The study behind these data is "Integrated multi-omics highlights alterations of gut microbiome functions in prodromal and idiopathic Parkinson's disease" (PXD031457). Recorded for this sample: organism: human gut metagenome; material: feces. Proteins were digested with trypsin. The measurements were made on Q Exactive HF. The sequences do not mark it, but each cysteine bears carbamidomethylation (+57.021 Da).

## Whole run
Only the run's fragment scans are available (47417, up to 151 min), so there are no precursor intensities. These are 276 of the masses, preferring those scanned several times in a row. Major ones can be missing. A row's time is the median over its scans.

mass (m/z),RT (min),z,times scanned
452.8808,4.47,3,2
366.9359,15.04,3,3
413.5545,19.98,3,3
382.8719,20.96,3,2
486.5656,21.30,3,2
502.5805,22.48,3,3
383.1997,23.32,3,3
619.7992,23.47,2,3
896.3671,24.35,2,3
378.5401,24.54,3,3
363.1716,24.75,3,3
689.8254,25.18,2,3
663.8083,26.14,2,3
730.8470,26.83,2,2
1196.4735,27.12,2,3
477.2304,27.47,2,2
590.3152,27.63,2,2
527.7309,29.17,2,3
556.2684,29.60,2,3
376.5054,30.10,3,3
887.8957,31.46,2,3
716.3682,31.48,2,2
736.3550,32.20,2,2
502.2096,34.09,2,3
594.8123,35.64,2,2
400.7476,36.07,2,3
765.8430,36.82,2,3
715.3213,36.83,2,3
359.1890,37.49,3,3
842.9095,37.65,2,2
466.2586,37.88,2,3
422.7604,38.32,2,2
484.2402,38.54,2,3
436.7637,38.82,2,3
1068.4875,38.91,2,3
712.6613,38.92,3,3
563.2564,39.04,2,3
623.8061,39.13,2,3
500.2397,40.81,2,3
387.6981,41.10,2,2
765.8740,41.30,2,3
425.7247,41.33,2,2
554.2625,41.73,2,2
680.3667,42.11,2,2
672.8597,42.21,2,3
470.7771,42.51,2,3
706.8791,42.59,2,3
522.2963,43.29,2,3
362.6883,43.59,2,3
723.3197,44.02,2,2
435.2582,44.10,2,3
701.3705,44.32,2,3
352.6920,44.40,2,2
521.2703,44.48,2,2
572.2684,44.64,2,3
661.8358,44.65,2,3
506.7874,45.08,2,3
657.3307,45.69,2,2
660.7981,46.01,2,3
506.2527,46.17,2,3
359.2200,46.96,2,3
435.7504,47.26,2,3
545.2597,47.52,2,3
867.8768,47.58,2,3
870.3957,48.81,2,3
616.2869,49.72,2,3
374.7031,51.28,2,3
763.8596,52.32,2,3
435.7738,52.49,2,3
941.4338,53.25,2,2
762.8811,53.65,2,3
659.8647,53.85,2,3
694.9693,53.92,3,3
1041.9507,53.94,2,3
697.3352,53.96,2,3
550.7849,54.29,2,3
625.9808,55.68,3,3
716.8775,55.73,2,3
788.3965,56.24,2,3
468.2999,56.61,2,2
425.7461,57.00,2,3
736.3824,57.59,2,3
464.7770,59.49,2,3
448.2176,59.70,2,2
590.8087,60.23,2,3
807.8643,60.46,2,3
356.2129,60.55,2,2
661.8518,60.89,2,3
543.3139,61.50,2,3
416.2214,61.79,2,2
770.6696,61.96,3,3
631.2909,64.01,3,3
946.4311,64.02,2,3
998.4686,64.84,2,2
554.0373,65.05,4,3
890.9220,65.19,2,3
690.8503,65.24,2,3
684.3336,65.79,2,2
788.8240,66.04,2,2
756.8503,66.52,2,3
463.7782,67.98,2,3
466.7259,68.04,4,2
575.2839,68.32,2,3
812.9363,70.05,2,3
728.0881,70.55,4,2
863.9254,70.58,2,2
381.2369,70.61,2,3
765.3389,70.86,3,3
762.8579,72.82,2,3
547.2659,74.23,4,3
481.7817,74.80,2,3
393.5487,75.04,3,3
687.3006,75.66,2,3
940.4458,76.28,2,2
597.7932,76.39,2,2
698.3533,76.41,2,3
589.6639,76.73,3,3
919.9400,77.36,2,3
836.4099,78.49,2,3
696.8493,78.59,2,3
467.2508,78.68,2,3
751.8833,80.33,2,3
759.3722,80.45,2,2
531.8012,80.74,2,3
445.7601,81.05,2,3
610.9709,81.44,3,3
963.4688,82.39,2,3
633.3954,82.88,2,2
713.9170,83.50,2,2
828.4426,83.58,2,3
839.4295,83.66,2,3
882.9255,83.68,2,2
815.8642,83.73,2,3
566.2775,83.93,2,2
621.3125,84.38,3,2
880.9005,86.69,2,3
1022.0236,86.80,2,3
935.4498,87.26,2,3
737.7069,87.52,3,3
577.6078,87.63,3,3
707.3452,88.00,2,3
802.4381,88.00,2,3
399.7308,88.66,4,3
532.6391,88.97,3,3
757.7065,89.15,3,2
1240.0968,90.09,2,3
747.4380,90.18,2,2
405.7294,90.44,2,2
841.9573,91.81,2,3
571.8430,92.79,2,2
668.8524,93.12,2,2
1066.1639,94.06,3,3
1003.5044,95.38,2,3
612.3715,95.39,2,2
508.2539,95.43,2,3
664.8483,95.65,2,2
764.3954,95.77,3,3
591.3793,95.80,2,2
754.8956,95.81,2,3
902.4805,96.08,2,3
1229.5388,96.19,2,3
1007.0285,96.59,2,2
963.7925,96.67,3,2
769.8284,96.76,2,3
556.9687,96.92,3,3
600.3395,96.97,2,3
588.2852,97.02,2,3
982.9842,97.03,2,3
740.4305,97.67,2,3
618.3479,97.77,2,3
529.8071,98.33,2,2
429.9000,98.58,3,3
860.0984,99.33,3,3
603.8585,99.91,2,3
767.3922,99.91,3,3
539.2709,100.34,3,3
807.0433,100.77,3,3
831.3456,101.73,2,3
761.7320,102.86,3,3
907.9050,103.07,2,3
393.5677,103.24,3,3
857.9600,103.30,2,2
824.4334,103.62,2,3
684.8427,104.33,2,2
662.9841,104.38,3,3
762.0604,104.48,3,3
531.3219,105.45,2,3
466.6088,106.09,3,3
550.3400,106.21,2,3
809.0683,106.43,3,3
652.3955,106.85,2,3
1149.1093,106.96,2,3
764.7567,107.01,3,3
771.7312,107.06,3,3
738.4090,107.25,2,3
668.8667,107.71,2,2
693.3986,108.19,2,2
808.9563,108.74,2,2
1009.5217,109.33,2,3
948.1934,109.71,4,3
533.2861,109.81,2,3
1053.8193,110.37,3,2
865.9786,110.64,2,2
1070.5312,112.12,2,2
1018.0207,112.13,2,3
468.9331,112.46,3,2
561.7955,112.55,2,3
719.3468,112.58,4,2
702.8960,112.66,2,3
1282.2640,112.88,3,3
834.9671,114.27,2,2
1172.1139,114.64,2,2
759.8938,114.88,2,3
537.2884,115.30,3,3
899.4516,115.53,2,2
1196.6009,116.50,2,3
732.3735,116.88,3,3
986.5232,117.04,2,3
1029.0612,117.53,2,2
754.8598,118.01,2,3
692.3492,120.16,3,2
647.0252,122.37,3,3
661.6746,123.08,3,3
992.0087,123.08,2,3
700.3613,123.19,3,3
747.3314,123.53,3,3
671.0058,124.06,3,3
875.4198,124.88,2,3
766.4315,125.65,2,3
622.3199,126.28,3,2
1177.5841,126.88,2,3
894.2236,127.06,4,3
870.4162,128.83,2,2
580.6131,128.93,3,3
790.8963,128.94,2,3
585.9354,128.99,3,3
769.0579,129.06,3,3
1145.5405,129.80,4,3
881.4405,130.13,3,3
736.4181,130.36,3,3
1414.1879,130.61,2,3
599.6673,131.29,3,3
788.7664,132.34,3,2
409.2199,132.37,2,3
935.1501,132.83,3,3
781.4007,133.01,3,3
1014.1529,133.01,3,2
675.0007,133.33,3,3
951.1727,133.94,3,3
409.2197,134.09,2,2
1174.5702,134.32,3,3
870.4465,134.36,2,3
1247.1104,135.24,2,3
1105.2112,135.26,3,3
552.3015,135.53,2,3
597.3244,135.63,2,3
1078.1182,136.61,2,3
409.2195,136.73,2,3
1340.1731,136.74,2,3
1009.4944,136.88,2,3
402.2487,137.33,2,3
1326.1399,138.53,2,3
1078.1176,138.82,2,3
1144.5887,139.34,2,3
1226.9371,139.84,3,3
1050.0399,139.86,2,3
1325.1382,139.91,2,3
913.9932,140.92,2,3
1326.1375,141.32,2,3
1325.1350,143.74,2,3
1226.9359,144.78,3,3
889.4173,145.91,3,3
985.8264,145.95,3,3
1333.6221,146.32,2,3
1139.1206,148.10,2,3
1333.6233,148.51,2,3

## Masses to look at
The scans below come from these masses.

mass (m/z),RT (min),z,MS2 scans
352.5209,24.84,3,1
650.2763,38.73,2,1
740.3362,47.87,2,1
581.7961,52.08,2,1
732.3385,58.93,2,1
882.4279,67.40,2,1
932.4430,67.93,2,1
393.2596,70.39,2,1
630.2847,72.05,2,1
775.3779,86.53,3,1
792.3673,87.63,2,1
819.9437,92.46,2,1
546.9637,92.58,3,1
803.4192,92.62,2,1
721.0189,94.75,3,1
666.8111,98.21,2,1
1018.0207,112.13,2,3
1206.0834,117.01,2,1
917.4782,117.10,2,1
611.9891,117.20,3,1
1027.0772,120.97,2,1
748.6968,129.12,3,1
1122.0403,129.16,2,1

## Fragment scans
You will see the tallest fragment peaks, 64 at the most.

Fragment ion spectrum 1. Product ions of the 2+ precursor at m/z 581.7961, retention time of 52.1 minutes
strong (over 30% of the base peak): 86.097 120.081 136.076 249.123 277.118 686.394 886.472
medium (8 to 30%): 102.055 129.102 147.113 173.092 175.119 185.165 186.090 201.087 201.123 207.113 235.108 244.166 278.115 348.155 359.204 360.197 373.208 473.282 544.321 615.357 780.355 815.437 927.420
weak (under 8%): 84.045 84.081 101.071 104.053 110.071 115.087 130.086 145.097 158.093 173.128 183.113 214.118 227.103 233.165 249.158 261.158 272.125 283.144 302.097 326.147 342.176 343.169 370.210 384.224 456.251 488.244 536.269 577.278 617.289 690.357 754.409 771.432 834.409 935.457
Likeliest peptide: FEAEAAALGQR 99%
Fragment assignments:
* 175.119 = y1
* 360.197 = y3
* 473.282 = y4
* 544.321 = y5
* 615.357 = y6
* 686.394 = y7
* 815.437 = y8
* 886.472 = y9
* 277.118 = b2
* 348.155 = b3
* 158.093 = y1-NH3
* 343.169 = y3-NH3
* 249.123 = a2
* 173.092 = EA-CO internal
* 201.087 = EA internal
* 214.118 = AAA internal
* 272.125 = AEA internal
* 370.210 = ALGQ internal
* 84.045 = immonium E-H2O
* 86.097 = immonium L/I
* 101.071 = immonium Q
* 102.055 = immonium E
* 120.081 = immonium F

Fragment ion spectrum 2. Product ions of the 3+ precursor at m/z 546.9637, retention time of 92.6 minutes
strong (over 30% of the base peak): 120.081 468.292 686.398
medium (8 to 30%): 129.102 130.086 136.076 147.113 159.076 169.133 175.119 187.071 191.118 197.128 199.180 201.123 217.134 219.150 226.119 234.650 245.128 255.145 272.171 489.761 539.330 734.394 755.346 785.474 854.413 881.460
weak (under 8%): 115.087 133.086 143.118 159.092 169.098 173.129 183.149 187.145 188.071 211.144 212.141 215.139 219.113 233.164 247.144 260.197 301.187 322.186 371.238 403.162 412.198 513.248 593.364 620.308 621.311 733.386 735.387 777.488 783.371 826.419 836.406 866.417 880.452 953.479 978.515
Likeliest peptide: APQWTGGGVVFAPVPR 99%
Fragment assignments:
* 175.119 = y1
* 272.171 = y2
* 371.238 = y3
* 468.292 = y4
* 234.650 = y4^2
* 539.330 = y5
* 686.398 = y6
* 785.474 = y7
* 169.098 = b2
* 755.346 = b8
* 854.413 = b9
* 953.479 = b10
* 255.145 = y2-NH3
* 836.406 = b9-H2O
* 826.419 = a9
* 159.076 = TG internal
* 169.133 = PV-CO internal
* 191.118 = FA-CO internal
* 197.128 = PV internal
* 219.113 = FA internal
* 219.150 = VF-CO internal
* 226.119 = PQ internal
* 247.144 = VF internal
* 412.198 = PQW internal
* 513.248 = PQWT internal
* 120.081 = immonium F
* 159.092 = immonium W

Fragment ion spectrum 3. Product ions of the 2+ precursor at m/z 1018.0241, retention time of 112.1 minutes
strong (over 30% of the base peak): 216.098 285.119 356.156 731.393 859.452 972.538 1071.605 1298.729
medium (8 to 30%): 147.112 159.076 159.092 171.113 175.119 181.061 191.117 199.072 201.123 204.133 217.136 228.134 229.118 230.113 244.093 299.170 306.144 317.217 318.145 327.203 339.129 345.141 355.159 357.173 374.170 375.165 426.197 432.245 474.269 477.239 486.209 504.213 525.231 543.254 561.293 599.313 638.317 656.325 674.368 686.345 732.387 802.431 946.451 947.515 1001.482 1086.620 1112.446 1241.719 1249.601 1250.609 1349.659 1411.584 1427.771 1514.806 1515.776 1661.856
Likeliest peptide: SQSAFSEGGLVIGAGLEDLGK 99%
Fragment assignments:
* 147.112 = y1
* 204.133 = y2
* 317.217 = y3
* 432.245 = y4
* 561.293 = y5
* 674.368 = y6
* 731.393 = y7
* 802.431 = y8
* 859.452 = y9
* 972.538 = y10
* 1071.605 = y11
* 1241.719 = y13
* 1298.729 = y14
* 1427.771 = y15
* 1514.806 = y16
* 1661.856 = y17
* 216.098 = b2
* 374.170 = b4
* 199.072 = b2-NH3
* 285.119 = b3-H2O
* 356.156 = b4-H2O
* 504.213 = b5-NH3
* 159.076 = SA internal
* 171.113 = GL internal
* 201.123 = DL-CO internal
* 228.134 = GGL internal
* 229.118 = DL internal
* 244.093 = EGG internal
* 299.170 = IGAG internal
* 306.144 = SAF internal
* 327.203 = GGLV internal

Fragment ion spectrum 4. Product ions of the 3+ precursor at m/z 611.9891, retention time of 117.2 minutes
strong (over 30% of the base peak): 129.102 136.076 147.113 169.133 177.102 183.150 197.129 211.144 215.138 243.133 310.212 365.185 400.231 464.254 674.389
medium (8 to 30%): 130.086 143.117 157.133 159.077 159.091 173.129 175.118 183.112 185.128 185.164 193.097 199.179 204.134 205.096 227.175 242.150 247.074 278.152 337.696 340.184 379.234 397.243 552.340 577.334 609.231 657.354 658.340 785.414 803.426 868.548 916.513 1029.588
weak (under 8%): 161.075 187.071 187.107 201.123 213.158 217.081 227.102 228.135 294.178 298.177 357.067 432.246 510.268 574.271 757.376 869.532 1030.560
Likeliest peptide: GFMDASPVLLEPIVSMK 99%
Fragment assignments:
* 147.113 = y1
* 278.152 = y2
* 365.185 = y3
* 464.254 = y4
* 577.334 = y5
* 674.389 = y6
* 337.696 = y6^2
* 803.426 = y7
* 916.513 = y8
* 1029.588 = y9
* 205.096 = b2
* 609.231 = b6
* 129.102 = y1-H2O
* 130.086 = y1-NH3
* 657.354 = y6-NH3
* 785.414 = y7-H2O
* 177.102 = a2
* 310.212 = PVL internal
* 340.184 = LEP internal
* 397.243 = SPVL internal
* 552.340 = PVLLE internal

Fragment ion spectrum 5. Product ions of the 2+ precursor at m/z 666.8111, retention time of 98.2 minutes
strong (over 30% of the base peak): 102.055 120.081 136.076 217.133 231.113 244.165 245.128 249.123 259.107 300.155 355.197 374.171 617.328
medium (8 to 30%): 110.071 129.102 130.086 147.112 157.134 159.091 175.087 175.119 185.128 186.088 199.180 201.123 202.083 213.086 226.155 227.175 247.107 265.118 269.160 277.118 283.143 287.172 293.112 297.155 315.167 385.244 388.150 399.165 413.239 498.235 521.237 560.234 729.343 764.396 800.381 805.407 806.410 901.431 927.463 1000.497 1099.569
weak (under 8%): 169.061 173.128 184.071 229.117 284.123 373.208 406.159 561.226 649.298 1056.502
Likeliest peptide: EFEYFPFEPK 99%
Fragment assignments:
* 147.112 = y1
* 244.165 = y2
* 373.208 = y3
* 617.328 = y5
* 764.396 = y6
* 927.463 = y7
* 1056.502 = y8
* 277.118 = b2
* 406.159 = b3
* 129.102 = y1-H2O
* 130.086 = y1-NH3
* 226.155 = y2-H2O
* 355.197 = y3-H2O
* 259.107 = b2-H2O
* 388.150 = b3-H2O
* 102.055 = a1
* 249.123 = a2
* 217.133 = FP-CO internal
* 245.128 = FP internal
* 265.118 = EY-CO internal
* 293.112 = EY internal
* 374.171 = PFE internal
* 521.237 = FPFE internal
* 120.081 = immonium F
* 136.076 = immonium Y

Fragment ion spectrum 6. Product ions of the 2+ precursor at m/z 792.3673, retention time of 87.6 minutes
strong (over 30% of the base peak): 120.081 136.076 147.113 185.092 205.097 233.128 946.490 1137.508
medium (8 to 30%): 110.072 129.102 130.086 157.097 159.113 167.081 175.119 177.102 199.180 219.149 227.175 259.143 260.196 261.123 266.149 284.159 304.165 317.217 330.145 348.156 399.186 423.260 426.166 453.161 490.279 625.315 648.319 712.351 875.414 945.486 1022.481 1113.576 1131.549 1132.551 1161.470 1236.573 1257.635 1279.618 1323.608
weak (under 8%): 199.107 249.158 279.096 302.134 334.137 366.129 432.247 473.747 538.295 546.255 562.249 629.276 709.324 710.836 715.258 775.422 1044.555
Likeliest peptide: YPSVDFYSSDYIK 99%
Fragment assignments:
* 147.113 = y1
* 260.196 = y2
* 423.260 = y3
* 625.315 = y5
* 712.351 = y6
* 875.414 = y7
* 1022.481 = y8
* 1137.508 = y9
* 1236.573 = y10
* 1323.608 = y11
* 710.836 = y12^2
* 261.123 = b2
* 348.156 = b3
* 562.249 = b5
* 709.324 = b6
* 1161.470 = b10
* 129.102 = y1-H2O
* 130.086 = y1-NH3
* 330.145 = b3-H2O
* 233.128 = a2
* 157.097 = PS-CO internal
* 167.081 = PS-H2O internal
* 185.092 = PS internal
* 266.149 = PSV-H2O internal
* 279.096 = DY internal
* 284.159 = PSV internal
* 302.134 = SVD internal
* 366.129 = SDY internal
* 399.186 = PSVD internal
* 426.166 = DFY internal
* 453.161 = YSSD internal
* 546.255 = PSVDF internal
* 120.081 = immonium F
* 136.076 = immonium Y

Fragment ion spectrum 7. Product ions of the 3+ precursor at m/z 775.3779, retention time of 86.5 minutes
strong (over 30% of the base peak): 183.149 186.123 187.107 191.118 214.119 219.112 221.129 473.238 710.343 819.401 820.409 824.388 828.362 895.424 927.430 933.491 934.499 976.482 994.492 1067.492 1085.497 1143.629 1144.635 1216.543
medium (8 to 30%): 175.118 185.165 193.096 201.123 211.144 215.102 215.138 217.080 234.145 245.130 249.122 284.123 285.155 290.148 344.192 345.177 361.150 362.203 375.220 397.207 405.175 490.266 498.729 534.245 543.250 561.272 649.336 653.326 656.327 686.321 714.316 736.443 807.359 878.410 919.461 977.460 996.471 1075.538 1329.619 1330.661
Likeliest peptide: TFNDVHNVSAMLVANGYQQSK via the M+1 peak 99%
Fragment assignments:
* 234.145 = y2
* 362.203 = y3
* 490.266 = y4
* 653.326 = y5
* 710.343 = y6
* 824.388 = y7
* 895.424 = y8
* 994.492 = y9
* 249.122 = b2
* 714.316 = b6
* 828.362 = b7
* 927.430 = b8
* 1085.497 = b10
* 543.250 = b10^2
* 1216.543 = b11
* 1329.619 = b12
* 344.192 = y3-H2O
* 345.177 = y3-NH3
* 473.238 = y4-NH3
* 807.359 = y7-NH3
* 878.410 = y8-NH3
* 976.482 = y9-H2O
* 977.460 = y9-NH3
* 498.729 = b9-H2O^2
* 1067.492 = b10-H2O
* 534.245 = b10-H2O^2
* 221.129 = a2
* 686.321 = a6
* 186.123 = NV-CO internal
* 187.107 = VS internal
* 214.119 = NV internal
* 215.102 = DV internal
* 245.130 = ML internal
* 285.155 = VAN internal

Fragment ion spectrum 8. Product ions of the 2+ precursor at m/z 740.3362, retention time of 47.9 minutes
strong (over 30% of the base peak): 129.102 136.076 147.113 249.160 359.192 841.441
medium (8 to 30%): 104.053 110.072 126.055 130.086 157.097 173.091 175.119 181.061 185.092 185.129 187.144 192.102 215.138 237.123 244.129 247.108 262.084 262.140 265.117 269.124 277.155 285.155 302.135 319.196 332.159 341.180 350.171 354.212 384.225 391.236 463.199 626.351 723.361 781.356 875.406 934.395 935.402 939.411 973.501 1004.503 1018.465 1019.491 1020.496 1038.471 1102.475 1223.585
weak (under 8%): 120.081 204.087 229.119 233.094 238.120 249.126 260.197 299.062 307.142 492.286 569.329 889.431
Likeliest peptide: NM[+15.9949]SIEAQAEEVDK 90%
Fragment assignments:
* 147.113 = y1
* 262.140 = y2
* 889.431 = y8
* 1018.465 = y9
* 262.084 = b2
* 129.102 = y1-H2O
* 130.086 = y1-NH3
* 244.129 = y2-H2O
* 104.053 = immonium M

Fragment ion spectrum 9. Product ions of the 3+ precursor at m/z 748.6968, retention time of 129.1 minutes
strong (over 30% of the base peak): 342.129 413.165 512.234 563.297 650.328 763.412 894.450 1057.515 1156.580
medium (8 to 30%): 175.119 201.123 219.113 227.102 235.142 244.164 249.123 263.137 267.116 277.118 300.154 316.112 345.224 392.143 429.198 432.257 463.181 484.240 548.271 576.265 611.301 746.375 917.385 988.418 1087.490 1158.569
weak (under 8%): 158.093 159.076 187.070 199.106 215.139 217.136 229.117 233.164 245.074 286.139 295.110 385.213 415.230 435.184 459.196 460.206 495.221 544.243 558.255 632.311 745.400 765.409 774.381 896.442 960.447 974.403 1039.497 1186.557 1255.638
Likeliest peptide: FEDALPEDAVVYMLSMSGIR via the M+1 peak 99%
Fragment assignments:
* 175.119 = y1
* 345.224 = y3
* 432.257 = y4
* 563.297 = y5
* 650.328 = y6
* 763.412 = y7
* 894.450 = y8
* 1057.515 = y9
* 1156.580 = y10
* 277.118 = b2
* 392.143 = b3
* 463.181 = b4
* 576.265 = b5
* 917.385 = b8
* 988.418 = b9
* 1087.490 = b10
* 1186.557 = b11
* 158.093 = y1-NH3
* 415.230 = y4-NH3
* 632.311 = y6-H2O
* 745.400 = y7-H2O
* 1039.497 = y9-H2O
* 558.255 = b5-H2O
* 249.123 = a2
* 435.184 = a4
* 548.271 = a5
* 1158.569 = a11
* 159.076 = DA-CO internal
* 187.070 = DA internal
* 199.106 = PE-CO internal
* 201.123 = LS internal
* 227.102 = PE internal
* 235.142 = VY-CO internal
* 245.074 = ED internal
* 263.137 = VY internal
* 267.116 = YM-CO internal
* 286.139 = DAV internal
* 295.110 = YM internal
* 300.154 = DAL internal
* 316.112 = EDA internal
* 342.129 = PED internal
* 413.165 = PEDA internal
* 429.198 = EDAL internal
* 512.234 = PEDAV internal
* 611.301 = PEDAVV internal

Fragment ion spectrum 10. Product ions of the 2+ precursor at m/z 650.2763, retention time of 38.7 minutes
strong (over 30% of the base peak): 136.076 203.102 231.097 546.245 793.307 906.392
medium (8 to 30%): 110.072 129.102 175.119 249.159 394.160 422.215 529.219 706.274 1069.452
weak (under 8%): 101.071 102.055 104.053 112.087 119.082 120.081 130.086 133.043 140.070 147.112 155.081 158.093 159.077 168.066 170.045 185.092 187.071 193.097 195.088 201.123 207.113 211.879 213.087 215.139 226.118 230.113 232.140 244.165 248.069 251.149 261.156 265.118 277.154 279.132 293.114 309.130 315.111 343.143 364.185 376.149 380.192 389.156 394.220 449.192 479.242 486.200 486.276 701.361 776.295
Likeliest peptide: TEYISCPGCGR 99%
Fragment assignments:
* 175.119 = y1
* 232.140 = y2
* 449.192 = y4
* 546.245 = y5
* 706.274 = y6
* 793.307 = y7
* 906.392 = y8
* 1069.452 = y9
* 231.097 = b2
* 394.160 = b3
* 158.093 = y1-NH3
* 529.219 = y5-NH3
* 213.087 = b2-H2O
* 376.149 = b3-H2O
* 203.102 = a2
* 155.081 = PG internal
* 201.123 = IS internal
* 248.069 = SC internal
* 249.159 = YI-CO internal
* 265.118 = EY-CO internal
* 277.154 = YI internal
* 293.114 = EY internal
* 315.111 = CPG internal
* 364.185 = YIS internal
* 102.055 = immonium E
* 112.087 = immonium R-NH3
* 133.043 = immonium C(cam)
* 136.076 = immonium Y

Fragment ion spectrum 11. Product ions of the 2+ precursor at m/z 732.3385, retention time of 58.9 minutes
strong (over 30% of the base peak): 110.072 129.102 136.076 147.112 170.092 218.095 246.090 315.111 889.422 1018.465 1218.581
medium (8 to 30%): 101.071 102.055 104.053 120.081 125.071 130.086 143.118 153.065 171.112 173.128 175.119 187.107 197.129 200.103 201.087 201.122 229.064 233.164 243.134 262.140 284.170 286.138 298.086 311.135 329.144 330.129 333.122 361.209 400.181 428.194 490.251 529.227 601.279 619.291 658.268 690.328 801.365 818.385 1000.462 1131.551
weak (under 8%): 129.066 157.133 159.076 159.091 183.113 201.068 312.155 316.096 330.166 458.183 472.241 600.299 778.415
Against scan 8, this peptide measures about 16.00 Da lighter. Shared peaks include that scan's y1, y2, y8 and y9. Shifted by that mass: that scan's b2 to 246.090.
Likeliest peptide: NMSIEAQAEEVDK 99%
Fragment assignments:
* 147.112 = y1
* 262.140 = y2
* 361.209 = y3
* 490.251 = y4
* 619.291 = y5
* 690.328 = y6
* 818.385 = y7
* 889.422 = y8
* 1018.465 = y9
* 1131.551 = y10
* 1218.581 = y11
* 246.090 = b2
* 333.122 = b3
* 129.102 = y1-H2O
* 130.086 = y1-NH3
* 472.241 = y4-H2O
* 601.279 = y5-H2O
* 801.365 = y7-NH3
* 1000.462 = y9-H2O
* 229.064 = b2-NH3
* 315.111 = b3-H2O
* 316.096 = b3-NH3
* 428.194 = b4-H2O
* 218.095 = a2
* 173.128 = SI-CO internal
* 183.113 = SI-H2O internal
* 200.103 = AQ internal
* 201.087 = EA internal
* 201.122 = SI internal
* 243.134 = IE internal
* 311.135 = EAQ-H2O internal
* 312.155 = SIE-H2O internal
* 329.144 = EAQ internal
* 330.129 = AEE internal
* 330.166 = SIE internal
* 400.181 = EAQA internal
* 101.071 = immonium Q
* 102.055 = immonium E
* 104.053 = immonium M

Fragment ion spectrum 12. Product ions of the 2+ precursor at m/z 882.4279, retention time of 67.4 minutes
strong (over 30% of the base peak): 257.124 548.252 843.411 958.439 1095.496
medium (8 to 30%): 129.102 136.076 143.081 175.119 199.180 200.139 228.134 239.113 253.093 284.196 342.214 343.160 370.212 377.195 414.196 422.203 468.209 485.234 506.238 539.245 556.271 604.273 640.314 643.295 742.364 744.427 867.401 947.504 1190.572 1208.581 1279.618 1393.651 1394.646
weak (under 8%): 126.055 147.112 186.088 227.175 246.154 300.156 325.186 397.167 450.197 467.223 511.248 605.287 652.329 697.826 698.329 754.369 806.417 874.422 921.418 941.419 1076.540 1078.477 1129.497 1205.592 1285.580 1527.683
Likeliest peptide: AANLDAIHDTVHEMAR 99%
Fragment assignments:
* 175.119 = y1
* 246.154 = y2
* 377.195 = y3
* 506.238 = y4
* 643.295 = y5
* 742.364 = y6
* 843.411 = y7
* 958.439 = y8
* 1095.496 = y9
* 548.252 = y9^2
* 1208.581 = y10
* 1279.618 = y11
* 640.314 = y11^2
* 1394.646 = y12
* 697.826 = y12^2
* 754.369 = y13^2
* 143.081 = b2
* 257.124 = b3
* 370.212 = b4
* 485.234 = b5
* 556.271 = b6
* 806.417 = b8
* 941.419 = y8-NH3
* 1078.477 = y9-NH3
* 1190.572 = y10-H2O
* 239.113 = b3-H2O
* 467.223 = b5-H2O
* 468.209 = b5-NH3
* 539.245 = b6-NH3
* 652.329 = b7-NH3
* 342.214 = a4
* 186.088 = AN internal
* 200.139 = NL-CO internal
* 228.134 = NL internal
* 253.093 = HD internal
* 300.156 = LDA internal
* 343.160 = NLD internal
* 414.196 = ANLD internal
* 698.329 = y12^2+i

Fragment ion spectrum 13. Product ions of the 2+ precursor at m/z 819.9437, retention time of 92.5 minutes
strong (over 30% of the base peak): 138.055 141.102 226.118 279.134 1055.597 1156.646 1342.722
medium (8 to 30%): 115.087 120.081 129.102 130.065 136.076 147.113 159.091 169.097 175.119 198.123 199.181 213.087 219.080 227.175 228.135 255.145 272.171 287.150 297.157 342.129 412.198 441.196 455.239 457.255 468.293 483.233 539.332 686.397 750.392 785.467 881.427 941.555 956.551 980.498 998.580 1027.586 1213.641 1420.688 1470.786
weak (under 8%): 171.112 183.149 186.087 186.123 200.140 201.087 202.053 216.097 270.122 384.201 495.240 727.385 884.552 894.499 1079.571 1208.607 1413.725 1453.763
Same neutral mass as scan 2, in a different charge state and at about the same time. Recurring here: scan 2's b2, y1, y2, y4, y5, y6 and y7.
Likeliest peptide: APQWTGGGVVFAPVPR 99%
Fragment assignments:
* 175.119 = y1
* 272.171 = y2
* 468.293 = y4
* 539.332 = y5
* 686.397 = y6
* 785.467 = y7
* 941.555 = y9
* 998.580 = y10
* 1055.597 = y11
* 1156.646 = y12
* 1342.722 = y13
* 1470.786 = y14
* 169.097 = b2
* 297.157 = b3
* 483.233 = b4
* 255.145 = y2-NH3
* 1453.763 = y14-NH3
* 727.385 = y14-NH3^2
* 141.102 = a2
* 455.239 = a4
* 198.123 = PQ-CO internal
* 216.097 = TGG internal
* 226.118 = PQ internal
* 412.198 = PQW internal
* 120.081 = immonium F
* 159.091 = immonium W

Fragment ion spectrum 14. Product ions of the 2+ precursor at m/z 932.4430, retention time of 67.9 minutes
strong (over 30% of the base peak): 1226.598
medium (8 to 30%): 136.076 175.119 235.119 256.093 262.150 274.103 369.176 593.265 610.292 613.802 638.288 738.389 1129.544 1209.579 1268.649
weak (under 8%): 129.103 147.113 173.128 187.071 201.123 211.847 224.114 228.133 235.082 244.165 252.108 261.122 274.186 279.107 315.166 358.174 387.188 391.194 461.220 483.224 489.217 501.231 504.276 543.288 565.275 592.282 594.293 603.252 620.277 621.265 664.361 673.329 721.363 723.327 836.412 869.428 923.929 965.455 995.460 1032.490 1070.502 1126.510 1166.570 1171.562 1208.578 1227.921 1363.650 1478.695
Likeliest peptide: DASLNHPPYMPHLESR 99%
Fragment assignments:
* 175.119 = y1
* 262.150 = y2
* 391.194 = y3
* 504.276 = y4
* 738.389 = y6
* 869.428 = y7
* 1032.490 = y8
* 1129.544 = y9
* 565.275 = y9^2
* 1226.598 = y10
* 613.802 = y10^2
* 1363.650 = y11
* 187.071 = b2
* 274.103 = b3
* 387.188 = b4
* 501.231 = b5
* 638.288 = b6
* 995.460 = b9
* 721.363 = y6-NH3
* 1208.578 = y10-H2O
* 1209.579 = y10-NH3
* 673.329 = y11-H2O^2
* 256.093 = b3-H2O
* 369.176 = b4-H2O
* 483.224 = b5-H2O
* 620.277 = b6-H2O
* 621.265 = b6-NH3
* 610.292 = a6
* 923.929 = precursor-NH3^2
* 173.128 = SL-CO internal
* 201.123 = SL internal
* 224.114 = NH-CO internal
* 228.133 = LN internal
* 235.119 = HP internal
* 252.108 = NH internal
* 261.122 = PY internal
* 315.166 = SLN internal
* 358.174 = PPY internal
* 489.217 = PPYM internal
* 723.327 = PPYMPH internal
* 136.076 = immonium Y

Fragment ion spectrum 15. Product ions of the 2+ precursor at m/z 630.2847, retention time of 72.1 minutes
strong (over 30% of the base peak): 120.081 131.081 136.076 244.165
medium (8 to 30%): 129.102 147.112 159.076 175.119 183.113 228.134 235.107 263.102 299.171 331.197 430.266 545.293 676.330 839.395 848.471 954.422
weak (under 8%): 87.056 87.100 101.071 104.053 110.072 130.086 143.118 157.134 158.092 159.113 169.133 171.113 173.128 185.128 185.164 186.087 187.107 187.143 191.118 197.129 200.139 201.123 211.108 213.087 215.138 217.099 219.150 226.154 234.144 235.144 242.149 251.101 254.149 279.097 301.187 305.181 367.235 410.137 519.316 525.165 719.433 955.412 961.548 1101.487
Likeliest peptide: SAFDYMDVSPK 99%
Fragment assignments:
* 147.112 = y1
* 244.165 = y2
* 331.197 = y3
* 430.266 = y4
* 545.293 = y5
* 676.330 = y6
* 839.395 = y7
* 954.422 = y8
* 1101.487 = y9
* 159.076 = b2
* 129.102 = y1-H2O
* 130.086 = y1-NH3
* 226.154 = y2-H2O
* 131.081 = a2
* 159.113 = VS-CO internal
* 187.107 = VS internal
* 235.107 = FD-CO internal
* 251.101 = DY-CO internal
* 263.102 = FD internal
* 279.097 = DY internal
* 410.137 = DYM internal
* 525.165 = DYMD internal
* 104.053 = immonium M
* 120.081 = immonium F
* 136.076 = immonium Y
Likely interfering peptide: INALETVTIASK (2+, m/z 630.36): b2 228.134, y2 234.144, b3 299.171, y3 305.181, y5 519.316, y7 719.433, y8 848.471, y9 961.548

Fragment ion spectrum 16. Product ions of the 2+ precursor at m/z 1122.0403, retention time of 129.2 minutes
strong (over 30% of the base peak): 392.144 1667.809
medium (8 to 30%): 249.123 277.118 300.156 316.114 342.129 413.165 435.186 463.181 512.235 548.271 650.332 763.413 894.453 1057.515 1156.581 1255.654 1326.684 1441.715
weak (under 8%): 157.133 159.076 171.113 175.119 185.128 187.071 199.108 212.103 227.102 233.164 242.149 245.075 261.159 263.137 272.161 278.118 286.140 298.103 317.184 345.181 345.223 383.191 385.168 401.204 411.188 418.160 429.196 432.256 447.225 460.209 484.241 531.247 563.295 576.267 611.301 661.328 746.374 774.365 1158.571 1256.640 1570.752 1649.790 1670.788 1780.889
Likeliest peptide: FEDALPEDAVVYMLSMSGIR 99%
Fragment assignments:
* 175.119 = y1
* 345.223 = y3
* 432.256 = y4
* 563.295 = y5
* 650.332 = y6
* 763.413 = y7
* 894.453 = y8
* 1057.515 = y9
* 1156.581 = y10
* 1255.654 = y11
* 1326.684 = y12
* 1441.715 = y13
* 1570.752 = y14
* 1667.809 = y15
* 1780.889 = y16
* 277.118 = b2
* 392.144 = b3
* 463.181 = b4
* 576.267 = b5
* 1649.790 = y15-H2O
* 249.123 = a2
* 435.186 = a4
* 548.271 = a5
* 157.133 = AL-CO internal
* 159.076 = DA-CO internal
* 171.113 = AV internal
* 185.128 = AL internal
* 187.071 = DA internal
* 199.108 = PE-CO internal
* 227.102 = PE internal
* 245.075 = ED internal
* 263.137 = VY internal
* 286.140 = DAV internal
* 298.103 = EDA-H2O internal
* 300.156 = DAL internal
* 316.114 = EDA internal
* 342.129 = PED internal
* 413.165 = PEDA internal
* 429.196 = EDAL internal
* 512.235 = PEDAV internal
* 611.301 = PEDAVV internal

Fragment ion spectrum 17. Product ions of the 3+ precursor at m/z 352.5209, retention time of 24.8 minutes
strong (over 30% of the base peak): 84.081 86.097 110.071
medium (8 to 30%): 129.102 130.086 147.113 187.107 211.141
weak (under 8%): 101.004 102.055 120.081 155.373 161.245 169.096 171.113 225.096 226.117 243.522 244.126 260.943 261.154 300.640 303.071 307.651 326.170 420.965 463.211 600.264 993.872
Likeliest peptide: KDVLHSDNK 99%
Fragment assignments:
* 147.113 = y1
* 261.154 = y2
* 463.211 = y4
* 600.264 = y5
* 300.640 = y5^2
* 244.126 = b2
* 129.102 = y1-H2O
* 130.086 = y1-NH3
* 226.117 = b2-H2O
* 326.170 = b3-NH3
* 225.096 = HS internal
* 84.081 = immonium K-NH3
* 86.097 = immonium L/I
* 110.071 = immonium H

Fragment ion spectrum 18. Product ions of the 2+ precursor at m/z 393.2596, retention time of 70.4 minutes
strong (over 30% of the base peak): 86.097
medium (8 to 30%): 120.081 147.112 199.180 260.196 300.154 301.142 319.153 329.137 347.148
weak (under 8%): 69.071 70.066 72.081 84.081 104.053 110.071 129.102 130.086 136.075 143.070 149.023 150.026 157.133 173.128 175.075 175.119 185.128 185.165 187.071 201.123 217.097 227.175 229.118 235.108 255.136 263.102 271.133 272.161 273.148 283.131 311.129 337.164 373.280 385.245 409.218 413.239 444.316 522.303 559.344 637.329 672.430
Likeliest peptide: ILDAILK 55%; alternatively LLDALIK 15%; alternatively LIDAILK 15%
Fragment assignments (best match):
* 147.112 = y1
* 260.196 = y2
* 373.280 = y3
* 444.316 = y4
* 559.344 = y5
* 672.430 = y6
* 227.175 = b2
* 413.239 = b4
* 129.102 = y1-H2O
* 130.086 = y1-NH3
* 199.180 = a2
* 385.245 = a4
* 157.133 = AI-CO internal
* 185.128 = AI internal
* 187.071 = DA internal
* 201.123 = LD-CO internal
* 229.118 = LD internal
* 300.154 = LDA internal
* 84.081 = immonium K-NH3
* 86.097 = immonium L/I

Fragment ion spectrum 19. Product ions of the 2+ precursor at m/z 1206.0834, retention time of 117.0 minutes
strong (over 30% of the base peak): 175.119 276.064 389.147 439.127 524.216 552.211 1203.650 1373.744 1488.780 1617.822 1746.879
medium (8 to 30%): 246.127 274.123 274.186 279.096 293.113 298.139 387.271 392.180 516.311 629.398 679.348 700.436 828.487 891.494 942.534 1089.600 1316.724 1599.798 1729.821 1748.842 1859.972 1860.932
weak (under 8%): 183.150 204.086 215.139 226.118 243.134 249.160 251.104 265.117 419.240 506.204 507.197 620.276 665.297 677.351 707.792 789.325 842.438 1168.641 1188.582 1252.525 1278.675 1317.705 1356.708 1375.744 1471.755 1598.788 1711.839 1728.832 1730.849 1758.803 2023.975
Likeliest peptide: LCDYIEEDGLNFNQALELVR 99%
Fragment assignments:
* 175.119 = y1
* 274.186 = y2
* 387.271 = y3
* 516.311 = y4
* 629.398 = y5
* 700.436 = y6
* 828.487 = y7
* 942.534 = y8
* 1089.600 = y9
* 1203.650 = y10
* 1316.724 = y11
* 1373.744 = y12
* 1488.780 = y13
* 1617.822 = y14
* 1746.879 = y15
* 1859.972 = y16
* 274.123 = b2
* 389.147 = b3
* 552.211 = b4
* 665.297 = b5
* 1356.708 = y12-NH3
* 1471.755 = y13-NH3
* 1599.798 = y14-H2O
* 1728.832 = y15-H2O
* 1729.821 = y15-NH3
* 246.127 = a2
* 524.216 = a4
* 215.139 = IE-CO internal
* 243.134 = IE internal
* 251.104 = DY-CO internal
* 276.064 = CD internal
* 279.096 = DY internal
* 392.180 = DYI internal
* 439.127 = CDY internal

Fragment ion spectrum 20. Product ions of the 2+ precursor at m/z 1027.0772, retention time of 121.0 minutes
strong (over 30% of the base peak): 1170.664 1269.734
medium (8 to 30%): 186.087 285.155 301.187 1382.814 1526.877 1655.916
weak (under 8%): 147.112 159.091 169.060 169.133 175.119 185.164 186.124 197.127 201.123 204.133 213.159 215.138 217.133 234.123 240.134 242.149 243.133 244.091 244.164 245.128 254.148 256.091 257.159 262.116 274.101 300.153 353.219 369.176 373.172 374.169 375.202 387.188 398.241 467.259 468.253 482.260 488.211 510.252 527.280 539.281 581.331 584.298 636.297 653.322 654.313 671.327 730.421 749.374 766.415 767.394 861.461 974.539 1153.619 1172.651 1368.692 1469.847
Likeliest peptide: ANVLEGSIVPVLMGSNILAR 99%
Fragment assignments:
* 175.119 = y1
* 730.421 = y7
* 861.461 = y8
* 974.539 = y9
* 1170.664 = y11
* 1269.734 = y12
* 1382.814 = y13
* 1469.847 = y14
* 1526.877 = y15
* 1655.916 = y16
* 186.087 = b2
* 285.155 = b3
* 398.241 = b4
* 527.280 = b5
* 584.298 = b6
* 671.327 = b7
* 169.060 = b2-NH3
* 510.252 = b5-NH3
* 653.322 = b7-H2O
* 654.313 = b7-NH3
* 766.415 = b8-H2O
* 767.394 = b8-NH3
* 257.159 = a3
* 169.133 = VP-CO internal
* 185.164 = VL-CO internal
* 197.127 = VP internal
* 201.123 = SI internal
* 213.159 = VL internal
* 215.138 = LE-CO internal
* 243.133 = LE internal
* 256.091 = EGS-H2O internal
* 274.101 = EGS internal
* 300.153 = LEG internal
* 387.188 = LEGS internal

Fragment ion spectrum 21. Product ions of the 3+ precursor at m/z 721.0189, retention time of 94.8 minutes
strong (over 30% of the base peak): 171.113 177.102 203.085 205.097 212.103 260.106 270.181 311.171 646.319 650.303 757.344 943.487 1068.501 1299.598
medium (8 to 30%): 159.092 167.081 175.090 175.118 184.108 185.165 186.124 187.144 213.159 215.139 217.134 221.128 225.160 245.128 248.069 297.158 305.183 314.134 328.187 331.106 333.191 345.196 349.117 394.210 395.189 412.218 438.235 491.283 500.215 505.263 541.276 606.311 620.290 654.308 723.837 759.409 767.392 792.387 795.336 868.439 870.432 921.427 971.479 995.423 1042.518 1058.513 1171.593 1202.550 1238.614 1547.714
Likeliest peptide: GFVPNVTFPCATIHDS[+27.9949]VSGK 45%; alternatively GFVPNVTFPCATIHDSVS[+27.9949]GK 40%
Fragment assignments (best match):
* 505.263 = y5
* 620.290 = y6
* 757.344 = y7
* 870.432 = y8
* 971.479 = y9
* 1042.518 = y10
* 1202.550 = y11
* 1299.598 = y12
* 650.303 = y12^2
* 723.837 = y13^2
* 1547.714 = y14
* 205.097 = b2
* 186.124 = y2-H2O
* 177.102 = a2
* 311.171 = VPN internal
* 412.218 = PNVT internal

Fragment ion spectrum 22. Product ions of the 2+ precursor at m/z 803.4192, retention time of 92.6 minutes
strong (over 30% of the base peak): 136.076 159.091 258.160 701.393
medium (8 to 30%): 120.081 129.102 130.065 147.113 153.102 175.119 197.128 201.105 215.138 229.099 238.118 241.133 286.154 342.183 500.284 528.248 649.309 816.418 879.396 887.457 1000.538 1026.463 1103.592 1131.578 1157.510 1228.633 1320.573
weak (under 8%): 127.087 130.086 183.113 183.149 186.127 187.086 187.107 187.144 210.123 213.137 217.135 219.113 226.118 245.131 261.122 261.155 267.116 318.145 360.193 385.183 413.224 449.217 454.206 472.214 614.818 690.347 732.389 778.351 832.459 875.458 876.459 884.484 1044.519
Likeliest peptide: ITYPMLADPTGALSR 99%
Fragment assignments:
* 175.119 = y1
* 701.393 = y7
* 816.418 = y8
* 887.457 = y9
* 1000.538 = y10
* 1131.578 = y11
* 1228.633 = y12
* 614.818 = y12^2
* 215.138 = b2
* 197.128 = b2-H2O
* 360.193 = b3-H2O
* 187.144 = a2
* 342.183 = PML internal
* 528.248 = PMLAD internal
* 136.076 = immonium Y

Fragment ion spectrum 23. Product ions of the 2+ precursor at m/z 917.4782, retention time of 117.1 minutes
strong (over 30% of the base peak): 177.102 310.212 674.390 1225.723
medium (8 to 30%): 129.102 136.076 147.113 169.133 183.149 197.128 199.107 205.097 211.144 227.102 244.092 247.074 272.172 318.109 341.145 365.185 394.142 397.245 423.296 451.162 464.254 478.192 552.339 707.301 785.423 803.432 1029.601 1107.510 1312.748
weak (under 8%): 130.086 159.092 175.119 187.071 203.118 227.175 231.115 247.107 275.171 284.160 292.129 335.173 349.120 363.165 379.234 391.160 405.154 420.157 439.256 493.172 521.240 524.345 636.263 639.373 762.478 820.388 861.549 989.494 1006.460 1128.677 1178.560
The same neutral mass as scan 4, in a different charge state and at about the same time. Shared peaks include that scan's b2, y1, y3, y4, y6, y7 and y9.
Likeliest peptide: GFMDASPVLLEPIVSMK 99%
Fragment assignments:
* 147.113 = y1
* 365.185 = y3
* 464.254 = y4
* 674.390 = y6
* 803.432 = y7
* 1029.601 = y9
* 1128.677 = y10
* 1225.723 = y11
* 1312.748 = y12
* 205.097 = b2
* 451.162 = b4
* 129.102 = y1-H2O
* 130.086 = y1-NH3
* 785.423 = y7-H2O
* 177.102 = a2
* 169.133 = PV-CO internal
* 183.149 = PI-CO internal
* 187.071 = DA internal
* 197.128 = PV internal
* 199.107 = EP-CO internal
* 211.144 = PI internal
* 227.102 = EP internal
* 227.175 = LL internal
* 247.074 = MD internal
* 284.160 = SPV internal
* 310.212 = PVL internal
* 318.109 = MDA internal
* 394.142 = FMD internal
* 397.245 = SPVL internal
* 423.296 = PVLL internal
* 439.256 = EPIV internal
* 552.339 = PVLLE internal

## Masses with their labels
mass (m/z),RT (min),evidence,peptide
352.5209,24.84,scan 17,KDVLHSDNK
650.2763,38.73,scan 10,TEYISCPGCGR
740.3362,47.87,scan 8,NM[+15.9949]SIEAQAEEVDK
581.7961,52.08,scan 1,FEAEAAALGQR
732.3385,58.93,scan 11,NMSIEAQAEEVDK
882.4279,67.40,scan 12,AANLDAIHDTVHEMAR
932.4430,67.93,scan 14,DASLNHPPYMPHLESR
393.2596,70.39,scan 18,ILDAILK (I or L uncertain)
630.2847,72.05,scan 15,SAFDYMDVSPK
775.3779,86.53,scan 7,TFNDVHNVSAMLVANGYQQSK via the M+1 peak
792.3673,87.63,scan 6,YPSVDFYSSDYIK
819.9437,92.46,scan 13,APQWTGGGVVFAPVPR
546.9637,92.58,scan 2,APQWTGGGVVFAPVPR
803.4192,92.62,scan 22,ITYPMLADPTGALSR
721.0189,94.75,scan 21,GFVPNVTFPCATIHDS[+27.9949]VSGK (site uncertain)
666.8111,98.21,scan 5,EFEYFPFEPK
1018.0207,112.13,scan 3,SQSAFSEGGLVIGAGLEDLGK
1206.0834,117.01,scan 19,LCDYIEEDGLNFNQALELVR
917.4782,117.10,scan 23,GFMDASPVLLEPIVSMK
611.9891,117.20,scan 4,GFMDASPVLLEPIVSMK
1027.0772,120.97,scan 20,ANVLEGSIVPVLMGSNILAR
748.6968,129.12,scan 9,FEDALPEDAVVYMLSMSGIR via the M+1 peak
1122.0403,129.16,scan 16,FEDALPEDAVVYMLSMSGIR